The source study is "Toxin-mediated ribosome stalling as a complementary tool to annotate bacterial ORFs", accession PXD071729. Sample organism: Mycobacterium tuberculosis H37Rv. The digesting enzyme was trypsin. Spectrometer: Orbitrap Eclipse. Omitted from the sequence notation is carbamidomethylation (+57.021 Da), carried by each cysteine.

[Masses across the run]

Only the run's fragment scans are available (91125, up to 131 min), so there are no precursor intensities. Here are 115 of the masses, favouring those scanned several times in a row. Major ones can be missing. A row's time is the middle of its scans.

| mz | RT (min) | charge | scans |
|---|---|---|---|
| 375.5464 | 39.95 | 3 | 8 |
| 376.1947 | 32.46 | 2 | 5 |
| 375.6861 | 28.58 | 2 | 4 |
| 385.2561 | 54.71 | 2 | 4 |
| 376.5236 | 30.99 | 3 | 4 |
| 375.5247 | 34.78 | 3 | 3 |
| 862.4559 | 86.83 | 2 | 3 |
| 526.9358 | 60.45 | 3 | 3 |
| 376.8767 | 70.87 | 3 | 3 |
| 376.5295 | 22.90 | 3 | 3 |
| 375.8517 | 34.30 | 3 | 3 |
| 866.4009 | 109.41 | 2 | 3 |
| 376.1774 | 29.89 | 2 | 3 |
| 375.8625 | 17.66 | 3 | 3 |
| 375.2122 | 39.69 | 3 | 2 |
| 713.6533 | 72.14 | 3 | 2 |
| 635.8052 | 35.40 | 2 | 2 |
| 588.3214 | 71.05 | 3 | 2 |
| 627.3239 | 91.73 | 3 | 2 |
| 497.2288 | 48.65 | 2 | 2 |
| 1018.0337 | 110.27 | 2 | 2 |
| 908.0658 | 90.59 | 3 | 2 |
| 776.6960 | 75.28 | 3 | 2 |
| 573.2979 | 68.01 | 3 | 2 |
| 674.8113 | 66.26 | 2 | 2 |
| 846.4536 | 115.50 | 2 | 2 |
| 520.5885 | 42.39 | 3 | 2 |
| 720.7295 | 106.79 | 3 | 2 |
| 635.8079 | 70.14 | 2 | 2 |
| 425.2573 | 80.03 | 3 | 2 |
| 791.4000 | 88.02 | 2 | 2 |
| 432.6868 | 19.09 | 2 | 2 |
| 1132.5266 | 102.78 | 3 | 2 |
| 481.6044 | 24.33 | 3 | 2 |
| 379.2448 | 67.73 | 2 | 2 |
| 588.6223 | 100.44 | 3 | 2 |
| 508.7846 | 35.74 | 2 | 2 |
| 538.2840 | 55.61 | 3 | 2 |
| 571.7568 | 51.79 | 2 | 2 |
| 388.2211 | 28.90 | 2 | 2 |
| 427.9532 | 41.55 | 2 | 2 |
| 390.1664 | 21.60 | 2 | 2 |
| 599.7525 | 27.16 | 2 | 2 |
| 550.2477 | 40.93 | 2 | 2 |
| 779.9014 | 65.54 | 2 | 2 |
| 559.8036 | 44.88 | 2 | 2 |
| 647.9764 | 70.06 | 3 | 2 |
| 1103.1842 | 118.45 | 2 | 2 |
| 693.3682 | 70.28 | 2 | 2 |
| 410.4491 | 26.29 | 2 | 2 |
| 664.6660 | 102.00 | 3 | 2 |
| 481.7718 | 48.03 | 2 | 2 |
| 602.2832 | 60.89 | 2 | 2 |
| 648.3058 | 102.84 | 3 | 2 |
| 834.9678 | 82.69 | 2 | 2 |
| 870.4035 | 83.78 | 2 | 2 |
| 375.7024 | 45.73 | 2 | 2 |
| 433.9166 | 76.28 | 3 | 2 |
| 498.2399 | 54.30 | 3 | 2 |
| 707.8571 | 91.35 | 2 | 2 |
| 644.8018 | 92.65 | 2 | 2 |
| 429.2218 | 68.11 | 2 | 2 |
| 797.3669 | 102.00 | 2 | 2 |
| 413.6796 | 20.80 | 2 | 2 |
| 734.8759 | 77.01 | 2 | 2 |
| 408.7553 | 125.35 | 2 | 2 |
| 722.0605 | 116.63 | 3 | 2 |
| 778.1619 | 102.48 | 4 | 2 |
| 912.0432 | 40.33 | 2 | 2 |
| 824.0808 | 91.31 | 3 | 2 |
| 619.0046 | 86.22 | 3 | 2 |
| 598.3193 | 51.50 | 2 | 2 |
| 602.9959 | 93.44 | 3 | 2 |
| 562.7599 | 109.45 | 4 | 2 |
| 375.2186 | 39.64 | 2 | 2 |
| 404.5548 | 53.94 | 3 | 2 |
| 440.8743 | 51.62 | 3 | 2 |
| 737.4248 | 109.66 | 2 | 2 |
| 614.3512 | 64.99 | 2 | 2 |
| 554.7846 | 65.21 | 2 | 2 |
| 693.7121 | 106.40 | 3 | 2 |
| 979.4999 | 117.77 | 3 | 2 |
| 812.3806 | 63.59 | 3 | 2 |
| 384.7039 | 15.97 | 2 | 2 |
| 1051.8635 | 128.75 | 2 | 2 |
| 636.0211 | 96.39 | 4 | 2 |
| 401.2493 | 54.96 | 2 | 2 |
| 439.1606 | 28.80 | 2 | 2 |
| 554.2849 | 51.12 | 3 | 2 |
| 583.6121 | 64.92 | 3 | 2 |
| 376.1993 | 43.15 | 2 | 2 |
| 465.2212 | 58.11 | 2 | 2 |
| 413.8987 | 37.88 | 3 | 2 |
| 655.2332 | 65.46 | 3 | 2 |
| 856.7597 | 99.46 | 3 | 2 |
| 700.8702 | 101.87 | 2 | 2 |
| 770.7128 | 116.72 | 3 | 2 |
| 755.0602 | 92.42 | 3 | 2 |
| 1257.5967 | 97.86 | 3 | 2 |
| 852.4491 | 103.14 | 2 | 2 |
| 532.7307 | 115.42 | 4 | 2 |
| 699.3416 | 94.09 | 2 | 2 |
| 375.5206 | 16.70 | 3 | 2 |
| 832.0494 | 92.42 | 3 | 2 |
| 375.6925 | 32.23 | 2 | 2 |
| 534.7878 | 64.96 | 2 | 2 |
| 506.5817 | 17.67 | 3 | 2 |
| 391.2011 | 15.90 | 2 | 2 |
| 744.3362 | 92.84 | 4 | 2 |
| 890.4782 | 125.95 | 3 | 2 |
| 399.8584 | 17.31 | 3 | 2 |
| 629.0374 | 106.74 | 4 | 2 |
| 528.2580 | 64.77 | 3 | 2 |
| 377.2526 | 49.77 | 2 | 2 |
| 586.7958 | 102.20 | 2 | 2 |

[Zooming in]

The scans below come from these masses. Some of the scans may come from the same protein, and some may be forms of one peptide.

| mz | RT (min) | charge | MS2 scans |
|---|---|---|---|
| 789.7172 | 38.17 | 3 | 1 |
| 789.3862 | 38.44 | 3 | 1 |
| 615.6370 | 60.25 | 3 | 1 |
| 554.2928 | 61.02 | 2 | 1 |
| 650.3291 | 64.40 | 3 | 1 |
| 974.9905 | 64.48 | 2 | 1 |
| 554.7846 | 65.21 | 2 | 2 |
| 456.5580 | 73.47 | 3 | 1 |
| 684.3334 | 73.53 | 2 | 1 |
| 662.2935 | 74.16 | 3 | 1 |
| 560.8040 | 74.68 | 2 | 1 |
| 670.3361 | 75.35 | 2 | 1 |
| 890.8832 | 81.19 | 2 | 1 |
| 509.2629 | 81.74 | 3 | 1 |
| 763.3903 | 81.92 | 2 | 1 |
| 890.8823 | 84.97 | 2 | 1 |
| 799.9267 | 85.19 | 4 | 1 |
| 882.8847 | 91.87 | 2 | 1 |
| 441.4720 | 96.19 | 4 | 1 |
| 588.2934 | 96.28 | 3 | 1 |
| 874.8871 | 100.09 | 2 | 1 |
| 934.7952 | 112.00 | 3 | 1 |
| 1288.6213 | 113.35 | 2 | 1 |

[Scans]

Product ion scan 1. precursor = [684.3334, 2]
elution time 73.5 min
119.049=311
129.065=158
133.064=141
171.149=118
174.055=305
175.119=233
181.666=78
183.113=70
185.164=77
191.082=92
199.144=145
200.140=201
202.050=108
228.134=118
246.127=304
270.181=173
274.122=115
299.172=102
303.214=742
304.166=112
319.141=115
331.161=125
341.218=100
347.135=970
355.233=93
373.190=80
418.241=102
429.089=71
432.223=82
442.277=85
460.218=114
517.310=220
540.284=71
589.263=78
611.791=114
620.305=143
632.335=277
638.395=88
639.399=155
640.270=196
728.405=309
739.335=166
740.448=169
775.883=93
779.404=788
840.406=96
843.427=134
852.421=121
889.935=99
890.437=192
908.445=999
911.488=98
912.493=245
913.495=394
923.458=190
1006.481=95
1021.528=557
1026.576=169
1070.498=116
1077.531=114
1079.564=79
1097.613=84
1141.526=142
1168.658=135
Possible peptides:
  GAW(+31.99)LEFDVDKR	90%
Source protein: DNA-directed RNA polymerase subunit beta (rpoB, P9WGY9)
Fragment assignments:
129.065	b2
175.119	y1
303.214	y2
319.141	a3
347.135	b3
418.241	y3
432.223	a4
460.218	b4
517.310	y4
589.263	b5
611.791	y9-NH3++
620.305	y9++
632.335	y5
779.404	y6
890.437	y7-H2O
908.445	y7
1021.528	y8

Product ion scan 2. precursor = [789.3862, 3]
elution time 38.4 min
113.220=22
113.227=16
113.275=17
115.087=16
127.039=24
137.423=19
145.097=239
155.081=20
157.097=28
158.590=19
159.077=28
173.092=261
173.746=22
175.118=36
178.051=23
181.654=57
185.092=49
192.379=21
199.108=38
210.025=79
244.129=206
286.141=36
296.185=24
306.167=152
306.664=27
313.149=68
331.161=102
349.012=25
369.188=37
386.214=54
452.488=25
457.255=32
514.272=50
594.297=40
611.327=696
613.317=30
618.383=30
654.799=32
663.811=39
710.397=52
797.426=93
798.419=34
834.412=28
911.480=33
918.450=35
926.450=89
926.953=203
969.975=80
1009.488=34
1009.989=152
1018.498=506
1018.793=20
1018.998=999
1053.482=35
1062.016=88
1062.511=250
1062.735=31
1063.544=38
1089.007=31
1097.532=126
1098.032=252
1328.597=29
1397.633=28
Possible peptides:
  TAASPSPSRPQSSSNNSVPGAPNR	99%
Source protein: DNA-directed RNA polymerase subunit beta (rpoB, P9WGY9)
Fragment assignments:
145.097	a2
155.081	b2-H2O
157.097	int. SP-CO
159.077	int. AS
173.092	b2
175.118	y1
185.092	int. SP
244.129	b3
306.167	y6++
313.149	b4-H2O
331.161	b4
369.188	y3-NH3
386.214	y3
457.255	y4
514.272	y5
594.297	b7-H2O
611.327	y6
710.397	y7
797.426	y8
834.412	y16++
911.480	y9
926.450	y18++
926.953	b19++
969.975	y19++
1009.488	y20-H2O++
1009.989	y20-NH3++
1018.498	y20++
1018.998	y20++ isotope
1062.016	y21++
1089.007	y22-NH3++
1097.532	y22++
1098.032	y22++ isotope
1397.633	y14-NH3

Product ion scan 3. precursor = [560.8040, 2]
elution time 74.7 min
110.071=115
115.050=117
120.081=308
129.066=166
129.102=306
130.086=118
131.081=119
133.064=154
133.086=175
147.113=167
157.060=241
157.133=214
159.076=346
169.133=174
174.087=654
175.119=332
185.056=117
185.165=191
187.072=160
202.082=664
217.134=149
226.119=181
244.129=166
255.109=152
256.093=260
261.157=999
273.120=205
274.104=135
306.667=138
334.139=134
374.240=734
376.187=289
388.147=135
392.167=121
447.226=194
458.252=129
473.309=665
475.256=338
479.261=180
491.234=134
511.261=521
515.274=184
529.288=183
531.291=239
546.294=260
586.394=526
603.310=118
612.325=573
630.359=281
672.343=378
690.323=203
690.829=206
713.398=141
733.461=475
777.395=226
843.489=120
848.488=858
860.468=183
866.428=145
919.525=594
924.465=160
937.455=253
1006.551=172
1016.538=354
Possible peptides:
  NSADFLVINK	99%
Source protein: Siderophore exporter MmpL5 (mmpL5, P9WJV1)
Fragment assignments:
120.081	immonium F
129.102	y1-H2O
130.086	y1-NH3
131.081	int. SA-CO
147.113	y1
159.076	int. SA
174.087	a2
185.056	b2-NH3
187.072	int. AD
202.082	b2
244.129	y2-NH3
255.109	b3-H2O
256.093	b3-NH3
261.157	y2
273.120	b3
274.104	int. SAD
334.139	int. ADF
374.240	y3
376.187	int. DFL
388.147	b4
447.226	int. ADFL
473.309	y4
475.256	int. DFLV
586.394	y5
733.461	y6
848.488	y7
919.525	y8
1006.551	y9
Likely also present: VPFM(+15.99)VLAGDR, 2+, precursor 560.79. Ions: y1 175.119, b4 491.234, y5 531.291, y6 630.359, y7 777.395, y8 924.465

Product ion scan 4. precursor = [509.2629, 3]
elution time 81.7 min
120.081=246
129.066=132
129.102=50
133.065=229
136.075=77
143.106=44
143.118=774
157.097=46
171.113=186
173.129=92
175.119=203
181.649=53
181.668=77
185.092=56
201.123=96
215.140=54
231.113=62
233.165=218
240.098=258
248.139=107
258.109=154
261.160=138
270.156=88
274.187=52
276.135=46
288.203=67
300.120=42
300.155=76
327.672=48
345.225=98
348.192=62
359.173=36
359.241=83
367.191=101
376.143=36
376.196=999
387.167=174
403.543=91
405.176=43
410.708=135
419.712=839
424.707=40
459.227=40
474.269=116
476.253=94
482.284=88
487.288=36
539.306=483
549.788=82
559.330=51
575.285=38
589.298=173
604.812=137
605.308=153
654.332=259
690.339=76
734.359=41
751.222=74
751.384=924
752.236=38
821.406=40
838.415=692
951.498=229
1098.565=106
Possible peptides:
  GLEQFLSPDGHAVR	99%
Source protein: Siderophore exporter MmpL5 (mmpL5, P9WJV1)
Fragment assignments:
120.081	immonium F
143.118	a2
157.097	int. SP-CO
171.113	b2
173.129	int. LS-CO
175.119	y1
185.092	int. SP
201.123	int. LS
233.165	int. FL-CO
240.098	int. EQ-H2O
248.139	int. QF-CO
258.109	int. EQ
261.160	int. FL
270.156	y5++
274.187	y2
276.135	int. QF
300.120	int. SPD
300.155	b3
327.672	y6++
345.225	y3
348.192	int. FLS
367.191	y7-H2O++
376.196	y7++
387.167	int. EQF-H2O
405.176	int. EQF
410.708	y8-H2O++
419.712	y8++
476.253	y9++
482.284	y4
539.306	y5
549.788	y10++
575.285	b5
604.812	y11-H2O++
605.308	y11-NH3++
654.332	y6
734.359	y7-NH3
751.384	y7
838.415	y8
951.498	y9
1098.565	y10

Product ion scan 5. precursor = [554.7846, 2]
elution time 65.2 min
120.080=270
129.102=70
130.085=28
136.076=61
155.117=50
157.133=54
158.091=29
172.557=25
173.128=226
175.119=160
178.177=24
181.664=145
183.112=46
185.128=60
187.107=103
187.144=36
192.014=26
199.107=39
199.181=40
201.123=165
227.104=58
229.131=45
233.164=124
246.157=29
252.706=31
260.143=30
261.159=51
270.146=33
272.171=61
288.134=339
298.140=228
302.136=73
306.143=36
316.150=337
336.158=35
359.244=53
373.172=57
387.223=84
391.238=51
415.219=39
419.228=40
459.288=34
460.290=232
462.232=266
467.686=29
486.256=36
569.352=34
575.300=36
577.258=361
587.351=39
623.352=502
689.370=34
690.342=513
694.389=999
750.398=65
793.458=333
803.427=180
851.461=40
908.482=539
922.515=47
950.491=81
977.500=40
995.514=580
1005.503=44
Possible peptides:
  GTFIIN(+0.98)GTER	99%
Source protein: DNA-directed RNA polymerase subunit beta (rpoB, P9WGY9)
Fragment assignments:
120.080	immonium F
158.091	y1-NH3
175.119	y1
288.134	b3-H2O
306.143	b3
419.228	b4
462.232	y4
577.258	y5
690.342	y6
803.427	y7
950.491	y8

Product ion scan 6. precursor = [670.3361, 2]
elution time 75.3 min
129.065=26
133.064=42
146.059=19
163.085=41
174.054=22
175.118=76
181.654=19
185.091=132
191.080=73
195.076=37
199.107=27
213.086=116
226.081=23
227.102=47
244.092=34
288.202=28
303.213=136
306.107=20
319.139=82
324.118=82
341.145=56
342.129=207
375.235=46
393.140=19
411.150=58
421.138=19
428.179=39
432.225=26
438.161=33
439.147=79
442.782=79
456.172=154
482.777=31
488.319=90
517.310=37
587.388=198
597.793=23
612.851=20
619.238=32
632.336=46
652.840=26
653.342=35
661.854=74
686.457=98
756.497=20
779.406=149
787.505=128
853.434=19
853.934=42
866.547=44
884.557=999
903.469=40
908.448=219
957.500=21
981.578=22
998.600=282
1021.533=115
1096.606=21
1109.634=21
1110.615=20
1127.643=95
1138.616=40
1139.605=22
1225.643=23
Against scan 1, this peptide measures about 27.99 Da lighter. Shared peaks include scan 1's b2, y1, y2, y4, y5, y6, y7 and y8. Shifted by that mass: scan 1's b3 to 319.139, b4 to 432.225.
Possible peptides:
  GAW(+3.99)LEFDVDKR	85%
  something unlisted	15%
Source protein: DNA-directed RNA polymerase subunit beta (rpoB, P9WGY9)
Fragment assignments:
129.065	b2
175.118	y1
303.213	y2
319.139	b3
432.225	b4
517.310	y4
597.793	y9-NH3++
632.336	y5
779.406	y6
908.448	y7
1021.533	y8

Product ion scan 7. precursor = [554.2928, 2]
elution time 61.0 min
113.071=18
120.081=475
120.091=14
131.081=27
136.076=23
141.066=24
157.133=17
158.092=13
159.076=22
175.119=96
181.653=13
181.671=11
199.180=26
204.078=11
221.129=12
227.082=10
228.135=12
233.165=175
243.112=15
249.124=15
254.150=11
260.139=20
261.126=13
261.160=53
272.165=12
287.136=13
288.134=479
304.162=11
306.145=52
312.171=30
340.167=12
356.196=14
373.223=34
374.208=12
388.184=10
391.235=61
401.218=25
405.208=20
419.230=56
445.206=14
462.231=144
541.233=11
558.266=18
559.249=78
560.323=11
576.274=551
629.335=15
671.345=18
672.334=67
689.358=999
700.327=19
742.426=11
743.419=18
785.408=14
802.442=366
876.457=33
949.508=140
Against scan 5, the neutral mass is about 0.98 Da lighter. Recurring here: that scan's b3, b4, y1 and y4. Moved by the same mass: scan 5's y5 to 576.274, y6 to 689.358, y7 to 802.442, y8 to 949.508.
Possible peptides:
  GTFIINGTER	99%
Source protein: DNA-directed RNA polymerase subunit beta (rpoB, P9WGY9)
Fragment assignments:
120.081	immonium F
131.081	a2
141.066	b2-H2O
158.092	y1-NH3
159.076	b2
175.119	y1
221.129	int. TF-CO
228.135	int. IN
233.165	int. FI-CO
249.124	int. TF
261.160	int. FI
287.136	y2-NH3
288.134	b3-H2O
304.162	y2
306.145	b3
388.184	y3-NH3
391.235	a4
401.218	b4-H2O
405.208	y3
419.230	b4
445.206	y4-NH3
462.231	y4
558.266	y5-H2O
559.249	y5-NH3
576.274	y5
629.335	b6-NH3
671.345	y6-H2O
672.334	y6-NH3
689.358	y6
785.408	y7-NH3
802.442	y7
949.508	y8

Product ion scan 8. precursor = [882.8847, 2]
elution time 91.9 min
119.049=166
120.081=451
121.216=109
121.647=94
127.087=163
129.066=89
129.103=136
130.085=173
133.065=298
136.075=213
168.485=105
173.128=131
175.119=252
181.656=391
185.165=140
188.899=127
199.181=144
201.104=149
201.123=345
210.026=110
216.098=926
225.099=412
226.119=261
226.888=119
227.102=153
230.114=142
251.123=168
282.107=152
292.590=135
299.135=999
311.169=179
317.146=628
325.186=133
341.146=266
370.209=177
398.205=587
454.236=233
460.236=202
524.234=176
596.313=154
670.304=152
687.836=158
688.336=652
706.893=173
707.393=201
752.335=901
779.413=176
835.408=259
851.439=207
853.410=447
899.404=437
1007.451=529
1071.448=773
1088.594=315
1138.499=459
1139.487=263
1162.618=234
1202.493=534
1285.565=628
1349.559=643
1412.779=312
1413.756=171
Possible peptides:
  SQTVFMGDFPMM(+15.99)TEK	85%
  SQTVFMGDFPM(+15.99)MTEK	15%
Source protein: DNA-directed RNA polymerase subunit beta (rpoB, P9WGY9)
Fragment assignments, taking the likeliest candidate:
120.081	immonium F
129.103	y1-H2O
130.085	y1-NH3
216.098	b2
299.135	b3-H2O
317.146	b3
398.205	b4-H2O
524.234	y4
688.336	y6-CH4SO
752.335	y6
835.408	y7-CH4SO
899.404	y7
1007.451	y9-CH4SO
1071.448	y9
1138.499	y10-CH4SO
1202.493	y10
1285.565	y11-CH4SO
1349.559	y11

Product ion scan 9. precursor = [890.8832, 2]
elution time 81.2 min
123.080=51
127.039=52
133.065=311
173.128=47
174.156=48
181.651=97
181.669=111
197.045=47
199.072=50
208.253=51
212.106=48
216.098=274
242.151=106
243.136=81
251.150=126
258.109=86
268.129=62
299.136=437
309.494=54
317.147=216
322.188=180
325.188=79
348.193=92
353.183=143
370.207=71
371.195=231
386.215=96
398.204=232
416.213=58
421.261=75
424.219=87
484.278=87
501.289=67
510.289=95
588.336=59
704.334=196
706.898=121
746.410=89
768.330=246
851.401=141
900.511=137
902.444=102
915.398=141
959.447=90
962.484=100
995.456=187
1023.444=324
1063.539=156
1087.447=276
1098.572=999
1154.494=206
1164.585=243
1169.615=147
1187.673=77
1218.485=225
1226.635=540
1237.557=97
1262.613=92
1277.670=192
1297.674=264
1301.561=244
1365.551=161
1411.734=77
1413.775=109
Relative to scan 8, this peptide measures about 16.00 Da heavier. Recurring here: that scan's b2 and b3. Moved by the same mass: scan 8's y6 to 768.330, y7 to 915.398, y9 to 1087.447, y10 to 1218.485, y11 to 1365.551.
Possible peptides:
  SQTVFMGDFPM(+15.99)M(+15.99)TEK	99%
Source protein: DNA-directed RNA polymerase subunit beta (rpoB, P9WGY9)
Fragment assignments:
199.072	b2-NH3
216.098	b2
299.136	b3-H2O
317.147	b3
348.193	int. TVF
398.204	b4-H2O
416.213	b4
704.334	y6-CH4SO
768.330	y6
851.401	y7-CH4SO
915.398	y7
1023.444	y9-CH4SO
1087.447	y9
1154.494	y10-CH4SO
1218.485	y10
1301.561	y11-CH4SO
1365.551	y11
Likely also present: LEQLAGAPVSCIGVGPGR, 2+, precursor 890.97. Ions: b2 243.136, b3 371.195, y4 386.215, b4 484.278, y11 1098.572, y12 1169.615, y13 1226.635, y14 1297.674

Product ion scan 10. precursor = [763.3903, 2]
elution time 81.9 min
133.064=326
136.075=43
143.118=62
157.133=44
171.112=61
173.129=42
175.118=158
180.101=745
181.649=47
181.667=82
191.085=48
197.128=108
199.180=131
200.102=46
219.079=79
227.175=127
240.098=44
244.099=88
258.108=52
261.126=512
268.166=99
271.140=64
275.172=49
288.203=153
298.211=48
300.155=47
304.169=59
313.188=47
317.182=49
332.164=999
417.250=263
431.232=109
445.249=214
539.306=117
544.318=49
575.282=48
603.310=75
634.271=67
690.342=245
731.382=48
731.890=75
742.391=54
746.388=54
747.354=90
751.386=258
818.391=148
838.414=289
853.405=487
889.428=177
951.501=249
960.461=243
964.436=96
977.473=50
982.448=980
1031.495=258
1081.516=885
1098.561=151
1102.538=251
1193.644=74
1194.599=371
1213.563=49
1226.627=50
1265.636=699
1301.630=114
Same neutral mass as scan 4, at another charge and at about the same time. The peaks in common include scan 4's b3, b5, y1, y5, y7, y8, y9 and y10.
Possible peptides:
  GLEQFLSPDGHAVR	90%
Source protein: Siderophore exporter MmpL5 (mmpL5, P9WJV1)
Fragment assignments:
143.118	a2
171.112	b2
175.118	y1
300.155	b3
539.306	y5
575.282	b5
751.386	y7
838.414	y8
951.501	y9
1098.561	y10
1226.627	y11
Likely also present: LM(+15.99)ALVEYSADEIR, 2+, precursor 763.38. Ions: b2 261.126, y2 288.203, b3 332.164, b4 445.249, b5 544.318, y5 603.310, y6 690.342, y7 853.405, y8 982.448, y9 1081.516, y10 1194.599, y11 1265.636

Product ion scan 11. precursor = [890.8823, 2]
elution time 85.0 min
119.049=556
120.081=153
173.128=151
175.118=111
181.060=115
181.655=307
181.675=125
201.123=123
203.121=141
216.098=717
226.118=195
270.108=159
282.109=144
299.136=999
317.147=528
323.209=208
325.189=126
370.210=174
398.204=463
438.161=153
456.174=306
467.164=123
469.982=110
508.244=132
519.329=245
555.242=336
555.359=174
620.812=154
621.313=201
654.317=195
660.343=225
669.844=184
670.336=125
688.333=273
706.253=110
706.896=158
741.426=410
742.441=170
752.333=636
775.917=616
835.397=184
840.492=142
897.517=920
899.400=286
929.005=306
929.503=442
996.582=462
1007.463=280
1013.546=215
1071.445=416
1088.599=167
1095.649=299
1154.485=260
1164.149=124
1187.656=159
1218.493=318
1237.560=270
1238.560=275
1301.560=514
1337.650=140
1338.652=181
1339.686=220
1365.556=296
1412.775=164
The same precursor as scan 9, but 4 min later. A modification may sit on another residue here, which would move the fragments between the two sites. Shared peaks include scan 9's b2, b3, y10 and y11.
Possible peptides:
  SQTVFM(+15.99)GDFPM(+15.99)MTEK	90%
  SQTVFM(+15.99)GDFPMM(+15.99)TEK	10%
Source protein: DNA-directed RNA polymerase subunit beta (rpoB, P9WGY9)
Fragment assignments, taking the likeliest candidate:
120.081	immonium F
216.098	b2
299.136	b3-H2O
317.147	b3
398.204	b4-H2O
508.244	y4
688.333	y6-CH4SO
752.333	y6
835.397	y7-CH4SO
899.400	y7
1071.445	y9
1154.485	y10-CH4SO
1218.493	y10
1301.560	y11-CH4SO
1365.556	y11

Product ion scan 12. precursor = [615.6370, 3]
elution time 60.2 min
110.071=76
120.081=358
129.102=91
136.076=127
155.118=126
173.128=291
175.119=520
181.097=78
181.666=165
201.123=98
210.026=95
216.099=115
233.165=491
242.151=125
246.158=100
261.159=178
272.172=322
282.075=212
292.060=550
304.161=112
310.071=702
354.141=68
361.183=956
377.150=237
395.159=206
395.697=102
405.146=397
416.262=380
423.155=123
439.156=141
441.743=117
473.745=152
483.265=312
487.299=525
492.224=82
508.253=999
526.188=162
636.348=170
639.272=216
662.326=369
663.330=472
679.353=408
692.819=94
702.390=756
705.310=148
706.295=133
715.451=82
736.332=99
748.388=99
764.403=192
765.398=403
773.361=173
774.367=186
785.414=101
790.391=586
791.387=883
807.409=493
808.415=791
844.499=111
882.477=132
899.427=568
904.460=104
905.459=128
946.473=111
Possible peptides:
  FIISHEGDPM(+15.99)SQAGIAR	99%
Source protein: Siderophore exporter MmpL5 (mmpL5, P9WJV1)
Fragment assignments:
110.071	immonium H
120.081	immonium F
175.119	y1
233.165	a2
242.151	int. AGI
246.158	y2
261.159	b2
354.141	int. SHE
416.262	y4
439.156	int. HEGD
441.743	y9-CH4SO++
473.745	y9++
487.299	y5
692.819	y13++
702.390	y7
736.332	y14++
791.387	b15-H2O++
882.477	y9-CH4SO
899.427	b8
946.473	y9

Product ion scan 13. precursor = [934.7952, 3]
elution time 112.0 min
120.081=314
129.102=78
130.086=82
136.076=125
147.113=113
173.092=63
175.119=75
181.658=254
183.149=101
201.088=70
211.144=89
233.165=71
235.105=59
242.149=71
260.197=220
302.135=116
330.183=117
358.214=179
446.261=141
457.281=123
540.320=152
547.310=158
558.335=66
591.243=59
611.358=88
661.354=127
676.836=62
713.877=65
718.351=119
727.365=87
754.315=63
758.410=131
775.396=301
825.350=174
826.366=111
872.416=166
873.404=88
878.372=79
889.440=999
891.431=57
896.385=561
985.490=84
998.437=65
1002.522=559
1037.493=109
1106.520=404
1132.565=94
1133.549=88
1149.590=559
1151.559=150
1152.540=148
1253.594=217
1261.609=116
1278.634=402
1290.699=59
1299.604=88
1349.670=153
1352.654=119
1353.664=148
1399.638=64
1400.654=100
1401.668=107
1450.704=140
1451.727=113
Possible peptides:
  DKDMTYAAPLFVTAEFINNNTGEIK	99%
Source protein: DNA-directed RNA polymerase subunit beta (rpoB, P9WGY9)
Fragment assignments:
120.081	immonium F
129.102	y1-H2O
130.086	y1-NH3
136.076	immonium Y
147.113	y1
173.092	int. TA
183.149	int. PL-CO
201.088	int. AE
211.144	int. PL
260.197	y2
302.135	int. TAE
358.214	int. PLF
446.261	y4
457.281	int. PLFV
547.310	y5
591.243	b5
661.354	y6
676.836	b12++
718.351	b13-H2O++
727.365	b13++
754.315	b6
775.396	y7
825.350	b7
872.416	y8-NH3
878.372	b8-H2O
889.440	y8
896.385	b8
985.490	y9-NH3
1002.522	y9
1106.520	b10
1132.565	y10-NH3
1149.590	y10
1253.594	b11
1261.609	y11-NH3
1278.634	y11
1349.670	y12
1352.654	b12
1353.664	b12 isotope
1450.704	y13

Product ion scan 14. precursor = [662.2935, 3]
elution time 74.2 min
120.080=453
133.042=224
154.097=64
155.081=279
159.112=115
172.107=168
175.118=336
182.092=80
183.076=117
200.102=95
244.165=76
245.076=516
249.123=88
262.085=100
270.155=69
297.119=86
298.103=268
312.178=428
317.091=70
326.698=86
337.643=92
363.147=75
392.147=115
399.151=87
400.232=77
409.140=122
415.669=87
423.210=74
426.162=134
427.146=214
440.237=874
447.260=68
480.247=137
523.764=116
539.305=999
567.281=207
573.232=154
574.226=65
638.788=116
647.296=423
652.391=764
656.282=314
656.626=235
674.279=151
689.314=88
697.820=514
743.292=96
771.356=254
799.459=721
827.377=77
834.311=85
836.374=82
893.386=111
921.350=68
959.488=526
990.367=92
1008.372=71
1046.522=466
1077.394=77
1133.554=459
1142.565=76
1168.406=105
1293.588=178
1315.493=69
Possible peptides:
  QADEFTCSSCFLVQHR	99%
Source protein: dUTPase (Rv2699c, I6YA17)
Fragment assignments:
120.080	immonium F
133.042	immonium C(cam)
172.107	a2
175.118	y1
182.092	b2-H2O
183.076	b2-NH3
200.102	b2
245.076	int. DE
249.123	int. FT
262.085	int. TC
270.155	y4++
297.119	b3-H2O
298.103	b3-NH3
312.178	y2
326.698	y5++
392.147	int. DEF
400.232	y6++
423.210	y3-NH3
426.162	b4-H2O
427.146	b4-NH3
440.237	y3
480.247	y7++
523.764	y8++
539.305	y4
567.281	y9++
573.232	b5-H2O
638.788	y10-NH3++
647.296	y10++
652.391	y5
674.279	b6-H2O
697.820	y11++
771.356	y12++
799.459	y6
834.311	b7-H2O
893.386	y14++
921.350	b8-H2O
959.488	y7
1008.372	b9-H2O
1046.522	y8
1133.554	y9
1168.406	b10-H2O
1293.588	y10

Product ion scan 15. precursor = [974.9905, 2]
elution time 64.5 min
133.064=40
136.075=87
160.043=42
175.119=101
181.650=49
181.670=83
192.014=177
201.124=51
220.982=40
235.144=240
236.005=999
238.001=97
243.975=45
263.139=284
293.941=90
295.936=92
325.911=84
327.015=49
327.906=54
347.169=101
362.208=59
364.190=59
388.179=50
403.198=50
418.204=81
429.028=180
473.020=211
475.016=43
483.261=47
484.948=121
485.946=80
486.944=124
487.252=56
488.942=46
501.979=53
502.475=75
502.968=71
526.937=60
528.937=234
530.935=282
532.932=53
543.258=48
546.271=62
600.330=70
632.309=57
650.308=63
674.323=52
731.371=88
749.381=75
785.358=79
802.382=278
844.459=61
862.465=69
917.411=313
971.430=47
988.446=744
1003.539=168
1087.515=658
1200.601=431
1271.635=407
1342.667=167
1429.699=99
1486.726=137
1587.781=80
Possible peptides:
  VYVTGSAALVADQQQAGDR	99%
Source protein: Siderophore exporter MmpL5 (mmpL5, P9WJV1)
Fragment assignments:
136.075	immonium Y
175.119	y1
201.124	int. VT
235.144	a2
263.139	b2
347.169	y3
362.208	b3
364.190	int. YVT
418.204	y4
546.271	y5
674.323	y6
731.371	b8-H2O
749.381	b8
785.358	y7-NH3
802.382	y7
844.459	b9-H2O
862.465	b9
917.411	y8
971.430	y9-NH3
988.446	y9
1087.515	y10
1200.601	y11
1271.635	y12
1342.667	y13
1429.699	y14
1486.726	y15
1587.781	y16

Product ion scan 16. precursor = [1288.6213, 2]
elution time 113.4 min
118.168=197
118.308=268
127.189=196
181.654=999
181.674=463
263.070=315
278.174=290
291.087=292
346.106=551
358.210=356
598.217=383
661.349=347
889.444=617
Possible peptides:
  DM(+15.99)TYAAPLFVTAEFINNNTGEIK selected as M+1	60%
  something unlisted	40%
Source protein: DNA-directed RNA polymerase subunit beta (rpoB, P9WGY9), if the peptide is right
Fragment assignments:
263.070	b2
346.106	b3-H2O
358.210	int. PLF
598.217	b5
661.349	y6
889.444	y8

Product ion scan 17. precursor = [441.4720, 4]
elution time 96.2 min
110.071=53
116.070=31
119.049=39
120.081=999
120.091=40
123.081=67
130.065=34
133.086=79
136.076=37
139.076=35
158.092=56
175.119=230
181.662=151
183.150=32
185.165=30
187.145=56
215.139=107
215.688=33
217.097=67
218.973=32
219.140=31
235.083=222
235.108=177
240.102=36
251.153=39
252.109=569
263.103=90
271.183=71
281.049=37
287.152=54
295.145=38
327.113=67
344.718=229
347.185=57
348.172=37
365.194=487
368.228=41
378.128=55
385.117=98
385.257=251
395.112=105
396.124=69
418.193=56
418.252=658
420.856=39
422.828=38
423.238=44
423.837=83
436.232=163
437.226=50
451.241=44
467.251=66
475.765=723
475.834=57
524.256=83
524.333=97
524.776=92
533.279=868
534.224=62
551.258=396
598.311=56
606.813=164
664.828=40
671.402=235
Possible peptides:
  NHIADFDDFFRPIR	99%
Source protein: Siderophore exporter MmpL5 (mmpL5, P9WJV1)
Fragment assignments:
110.071	immonium H
120.081	immonium F
158.092	y1-NH3
175.119	y1
235.083	b2-NH3
235.108	int. DF-CO
252.109	b2
263.103	int. DF
271.183	y4++
295.145	int. FF
344.718	y5++
347.185	b3-H2O
365.194	b3
368.228	y3-NH3
378.128	int. DFD
385.257	y3
418.252	y6++
436.232	b4
467.251	y7-NH3++
475.765	y7++
524.333	y4-NH3
533.279	y8++
551.258	b5
606.813	y9++
671.402	y5-NH3

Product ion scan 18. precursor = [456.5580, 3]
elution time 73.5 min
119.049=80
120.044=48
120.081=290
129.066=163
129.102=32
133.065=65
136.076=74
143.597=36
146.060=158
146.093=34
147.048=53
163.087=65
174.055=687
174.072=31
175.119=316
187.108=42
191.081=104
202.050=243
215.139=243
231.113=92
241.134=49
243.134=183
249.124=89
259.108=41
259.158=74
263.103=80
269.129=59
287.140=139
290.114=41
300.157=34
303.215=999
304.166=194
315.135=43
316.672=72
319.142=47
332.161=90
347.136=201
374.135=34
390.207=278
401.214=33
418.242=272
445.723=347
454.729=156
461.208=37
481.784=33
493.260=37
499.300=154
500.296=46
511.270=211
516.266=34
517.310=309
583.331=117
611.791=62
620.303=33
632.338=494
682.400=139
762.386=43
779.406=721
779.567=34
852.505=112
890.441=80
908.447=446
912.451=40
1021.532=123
The same neutral mass as scan 1, in a different charge state and at about the same time. The peaks in common include that scan's y2, y3, y4, y5, y6, y7, y8 and y9++.
Possible peptides:
  GAW(+31.99)LEFDVDKR	90%
Source protein: DNA-directed RNA polymerase subunit beta (rpoB, P9WGY9)
Fragment assignments:
120.081	immonium F
129.066	b2
143.597	y2-NH3++
175.119	y1
215.139	int. LE-CO
243.134	int. LE
259.158	y4++
263.103	int. FD
290.114	int. AW(+31.99)
303.215	y2
304.166	int. W(+31.99)L-CO
316.672	y5++
319.142	a3
332.161	int. W(+31.99)L
347.136	b3
390.207	y6++
401.214	y3-NH3
418.242	y3
445.723	y7-H2O++
454.729	y7++
499.300	y4-H2O
511.270	y8++
517.310	y4
611.791	y9-NH3++
620.303	y9++
632.338	y5
762.386	y6-NH3
779.406	y6
890.441	y7-H2O
908.447	y7
1021.532	y8

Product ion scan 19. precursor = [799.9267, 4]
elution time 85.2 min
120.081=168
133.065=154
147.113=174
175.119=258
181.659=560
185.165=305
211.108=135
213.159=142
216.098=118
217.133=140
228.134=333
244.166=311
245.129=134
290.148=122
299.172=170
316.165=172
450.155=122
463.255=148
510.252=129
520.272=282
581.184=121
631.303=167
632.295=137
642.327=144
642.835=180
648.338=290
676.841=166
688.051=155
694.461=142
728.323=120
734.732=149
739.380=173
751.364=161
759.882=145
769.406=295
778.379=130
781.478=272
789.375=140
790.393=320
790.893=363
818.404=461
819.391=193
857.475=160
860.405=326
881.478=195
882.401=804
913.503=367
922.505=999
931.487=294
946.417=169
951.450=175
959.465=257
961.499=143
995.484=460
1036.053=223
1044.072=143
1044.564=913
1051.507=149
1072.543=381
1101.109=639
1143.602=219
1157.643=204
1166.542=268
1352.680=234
Possible peptides:
  VQAITRPDGKPIEHTSIPFLISM(+15.99)QGTSQK selected as M+1	90%
Source protein: Siderophore exporter MmpL5 (mmpL5, P9WJV1)
Fragment assignments:
120.081	immonium F
147.113	y1
211.108	b2-NH3
216.098	int. SQ
217.133	int. PF-CO
228.134	b2
245.129	int. PF
299.172	b3
463.255	y4
520.272	y5
631.303	y6-NH3
648.338	y6
676.841	y12++
818.404	y8-CH4SO
881.478	b8
882.401	y8
913.503	b17-H2O++
922.505	b17++
931.487	y9-CH4SO
995.484	y9
1036.053	b19-NH3++
1044.564	b19++
1101.109	b20++
1157.643	b21++
1352.680	y12

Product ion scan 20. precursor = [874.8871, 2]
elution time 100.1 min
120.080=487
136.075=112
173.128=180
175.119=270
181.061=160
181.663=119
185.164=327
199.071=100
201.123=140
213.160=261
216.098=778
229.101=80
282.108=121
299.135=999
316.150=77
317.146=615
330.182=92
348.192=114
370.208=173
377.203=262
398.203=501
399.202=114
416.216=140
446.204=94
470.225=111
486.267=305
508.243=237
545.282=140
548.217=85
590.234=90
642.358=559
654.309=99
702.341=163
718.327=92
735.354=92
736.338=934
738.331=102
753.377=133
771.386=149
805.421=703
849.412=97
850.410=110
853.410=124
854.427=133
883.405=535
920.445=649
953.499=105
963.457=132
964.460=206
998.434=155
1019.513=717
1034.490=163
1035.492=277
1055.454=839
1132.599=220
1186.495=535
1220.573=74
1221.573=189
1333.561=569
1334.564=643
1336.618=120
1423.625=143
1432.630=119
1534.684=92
Relative to scan 8, this peptide measures about 16.00 Da lighter. Shared peaks include scan 8's b2 and b3. Shifted by that mass: scan 8's y4 to 508.243, y6 to 736.338, y7 to 883.405, y9 to 1055.454, y10 to 1186.495.
Possible peptides:
  SQTVFMGDFPMMTEK	99%
Source protein: DNA-directed RNA polymerase subunit beta (rpoB, P9WGY9)
Fragment assignments:
120.080	immonium F
173.128	int. TV-CO
199.071	b2-NH3
201.123	int. TV
216.098	b2
229.101	int. PM
299.135	b3-H2O
317.146	b3
330.182	int. TVF-H2O
348.192	int. TVF
377.203	y3
398.203	b4-H2O
416.216	b4
508.243	y4
590.234	int. PMMTE
718.327	y6-H2O
736.338	y6
883.405	y7
998.434	y8
1055.454	y9
1186.495	y10
1333.561	y11
1334.564	y11 isotope
1432.630	y12
Likely also present: VLLSDWANFSEPVDR, 2+, precursor 874.44. Ions: y1 175.119, b2 213.160, y4 486.267, y6 702.341, y7 849.412, y8 963.457, y9 1034.490, y10 1220.573

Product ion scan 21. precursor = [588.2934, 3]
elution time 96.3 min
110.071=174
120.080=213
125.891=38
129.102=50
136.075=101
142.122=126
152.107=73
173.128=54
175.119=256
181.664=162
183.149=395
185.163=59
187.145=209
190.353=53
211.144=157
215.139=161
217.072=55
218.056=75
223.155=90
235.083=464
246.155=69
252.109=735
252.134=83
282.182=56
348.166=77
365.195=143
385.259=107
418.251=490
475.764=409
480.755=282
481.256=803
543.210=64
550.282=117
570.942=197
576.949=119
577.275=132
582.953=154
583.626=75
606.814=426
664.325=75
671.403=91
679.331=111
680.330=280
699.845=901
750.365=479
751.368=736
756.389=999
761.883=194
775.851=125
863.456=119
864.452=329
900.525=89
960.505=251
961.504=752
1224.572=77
Same neutral mass as scan 17, in a different charge state and at about the same time. Shared peaks include that scan's b2, b3, y1, y3, y6++, y7++ and y9++.
Possible peptides:
  NHIADFDDFFRPIR	99%
Source protein: Siderophore exporter MmpL5 (mmpL5, P9WJV1)
Fragment assignments:
110.071	immonium H
120.080	immonium F
175.119	y1
183.149	int. PI-CO
211.144	int. PI
235.083	b2-NH3
252.109	b2
348.166	b3-NH3
365.195	b3
385.259	y3
418.251	y6++
475.764	y7++
550.282	y13+++
606.814	y9++
664.325	y10++
671.403	y5-NH3
699.845	y11++
756.389	y12++

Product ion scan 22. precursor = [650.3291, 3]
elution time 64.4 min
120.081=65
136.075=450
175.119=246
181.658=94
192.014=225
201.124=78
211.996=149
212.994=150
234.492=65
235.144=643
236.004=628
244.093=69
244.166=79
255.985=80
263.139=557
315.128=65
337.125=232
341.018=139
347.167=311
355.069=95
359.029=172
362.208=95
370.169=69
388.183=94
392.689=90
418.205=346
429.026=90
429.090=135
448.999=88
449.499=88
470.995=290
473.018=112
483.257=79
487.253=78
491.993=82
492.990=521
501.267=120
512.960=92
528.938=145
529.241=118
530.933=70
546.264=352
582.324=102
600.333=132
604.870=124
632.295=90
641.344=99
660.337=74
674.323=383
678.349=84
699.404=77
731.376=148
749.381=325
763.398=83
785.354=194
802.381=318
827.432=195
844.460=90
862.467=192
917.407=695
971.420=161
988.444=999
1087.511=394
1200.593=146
Same neutral mass as scan 15, in a different charge state and at about the same time. Shared peaks include scan 15's y4, y5, y6, y7, y8, y9, y10 and y11.
Possible peptides:
  VYVTGSAALVADQQQAGDR	99%
Source protein: Siderophore exporter MmpL5 (mmpL5, P9WJV1)
Fragment assignments:
136.075	immonium Y
175.119	y1
201.124	int. VT
235.144	a2
244.093	int. DQ
263.139	b2
315.128	int. ADQ
347.167	y3
362.208	b3
392.689	y7-H2O++
418.205	y4
529.241	y5-NH3
546.264	y5
660.337	b7-H2O
674.323	y6
678.349	b7
731.376	b8-H2O
749.381	b8
785.354	y7-NH3
802.381	y7
844.460	b9-H2O
862.467	b9
917.407	y8
971.420	y9-NH3
988.444	y9
1087.511	y10
1200.593	y11

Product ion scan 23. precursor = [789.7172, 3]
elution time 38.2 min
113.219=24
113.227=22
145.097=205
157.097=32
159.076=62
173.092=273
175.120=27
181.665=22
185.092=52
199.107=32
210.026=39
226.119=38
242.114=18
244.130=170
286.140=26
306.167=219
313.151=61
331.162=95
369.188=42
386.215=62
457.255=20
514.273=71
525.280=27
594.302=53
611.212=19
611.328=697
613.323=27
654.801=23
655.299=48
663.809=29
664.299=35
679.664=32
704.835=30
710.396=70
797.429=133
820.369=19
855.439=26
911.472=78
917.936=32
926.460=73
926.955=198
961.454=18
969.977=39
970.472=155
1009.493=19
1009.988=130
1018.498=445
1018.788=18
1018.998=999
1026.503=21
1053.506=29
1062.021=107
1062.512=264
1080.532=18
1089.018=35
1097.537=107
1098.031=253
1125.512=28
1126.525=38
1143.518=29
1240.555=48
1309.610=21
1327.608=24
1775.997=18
Relative to scan 2, this peptide measures about 0.99 Da heavier. Shared peaks include scan 2's y3, y4, y5, y6, y6++, y7, y8 and y9. Shifted by that mass, divided by the ion's charge: that scan's y18++ to 926.955, y19++ to 970.472, y20++ to 1018.998, y21++ to 1062.512, y22++ to 1098.031.
Possible peptides:
  TAASPSPSRPQSSSN(+0.98)NSVPGAPNR	90%
Source protein: DNA-directed RNA polymerase subunit beta (rpoB, P9WGY9)
Fragment assignments:
145.097	a2
157.097	int. SP-CO
159.076	int. AS
173.092	b2
175.120	y1
185.092	int. SP
226.119	b3-H2O
244.130	b3
306.167	y6++
313.151	b4-H2O
331.162	b4
369.188	y3-NH3
386.215	y3
457.255	y4
514.273	y5
525.280	int. PSPSR
594.302	y6-NH3
611.328	y6
710.396	y7
797.429	y8
820.369	b17-H2O++
855.439	b9
911.472	y9
917.936	y18-H2O++
926.955	y18++
961.454	y19-H2O++
970.472	y19++
1009.988	y20-H2O++
1018.998	y20++
1026.503	y10
1053.506	y21-H2O++
1062.512	y21++
1080.532	b11
1089.018	y22-H2O++
1098.031	y22++

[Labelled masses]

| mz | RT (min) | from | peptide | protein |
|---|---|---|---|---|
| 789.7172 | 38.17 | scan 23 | TAASPSPSRPQSSSN(+0.98)NSVPGAPNR | rpoB |
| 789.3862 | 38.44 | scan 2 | TAASPSPSRPQSSSNNSVPGAPNR | rpoB |
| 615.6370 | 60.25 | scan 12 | FIISHEGDPM(+15.99)SQAGIAR | mmpL5 |
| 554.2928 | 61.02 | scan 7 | GTFIINGTER | rpoB |
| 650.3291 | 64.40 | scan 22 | VYVTGSAALVADQQQAGDR | mmpL5 |
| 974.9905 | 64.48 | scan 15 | VYVTGSAALVADQQQAGDR | mmpL5 |
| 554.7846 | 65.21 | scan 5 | GTFIIN(+0.98)GTER | rpoB |
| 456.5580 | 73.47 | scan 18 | GAW(+31.99)LEFDVDKR | rpoB |
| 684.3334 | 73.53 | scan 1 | GAW(+31.99)LEFDVDKR | rpoB |
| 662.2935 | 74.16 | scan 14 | QADEFTCSSCFLVQHR | dUTPase (I6YA17) |
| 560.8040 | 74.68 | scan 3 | NSADFLVINK | mmpL5 |
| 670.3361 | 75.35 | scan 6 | GAW(+3.99)LEFDVDKR | rpoB |
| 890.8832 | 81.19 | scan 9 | SQTVFMGDFPM(+15.99)M(+15.99)TEK | rpoB |
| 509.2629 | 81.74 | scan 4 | GLEQFLSPDGHAVR | mmpL5 |
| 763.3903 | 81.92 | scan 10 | GLEQFLSPDGHAVR | mmpL5 |
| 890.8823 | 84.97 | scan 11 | SQTVFM(+15.99)GDFPM(+15.99)MTEK (site uncertain) | rpoB |
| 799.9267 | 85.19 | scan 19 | VQAITRPDGKPIEHTSIPFLISM(+15.99)QGTSQK selected as M+1 | mmpL5 |
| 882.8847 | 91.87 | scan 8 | SQTVFMGDFPMM(+15.99)TEK (site uncertain) | rpoB |
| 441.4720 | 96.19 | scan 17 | NHIADFDDFFRPIR | mmpL5 |
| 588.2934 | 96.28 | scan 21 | NHIADFDDFFRPIR | mmpL5 |
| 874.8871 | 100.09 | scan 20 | SQTVFMGDFPMMTEK | rpoB |
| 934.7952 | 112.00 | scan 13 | DKDMTYAAPLFVTAEFINNNTGEIK | rpoB |
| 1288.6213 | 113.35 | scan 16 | DM(+15.99)TYAAPLFVTAEFINNNTGEIK selected as M+1 (uncertain) | rpoB, if the peptide is right |

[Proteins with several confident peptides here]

- Scans 1, 2, 5, 6, 7, 8, 9, 11, 13, 18, 20 and 23: 5 peptides of DNA-directed RNA polymerase subunit beta (rpoB, P9WGY9). These scans cover residues 15-38, 124-173 and 209-219 of its 1178 residues. Scan 16 may belong here too.
- Scans 3, 4, 10, 12, 15, 17, 19, 21 and 22: 6 peptides of Siderophore exporter MmpL5 (mmpL5, P9WJV1). These scans cover residues 184-202, 458-467, 481-509, 569-582 and 704-734 of its 964 residues.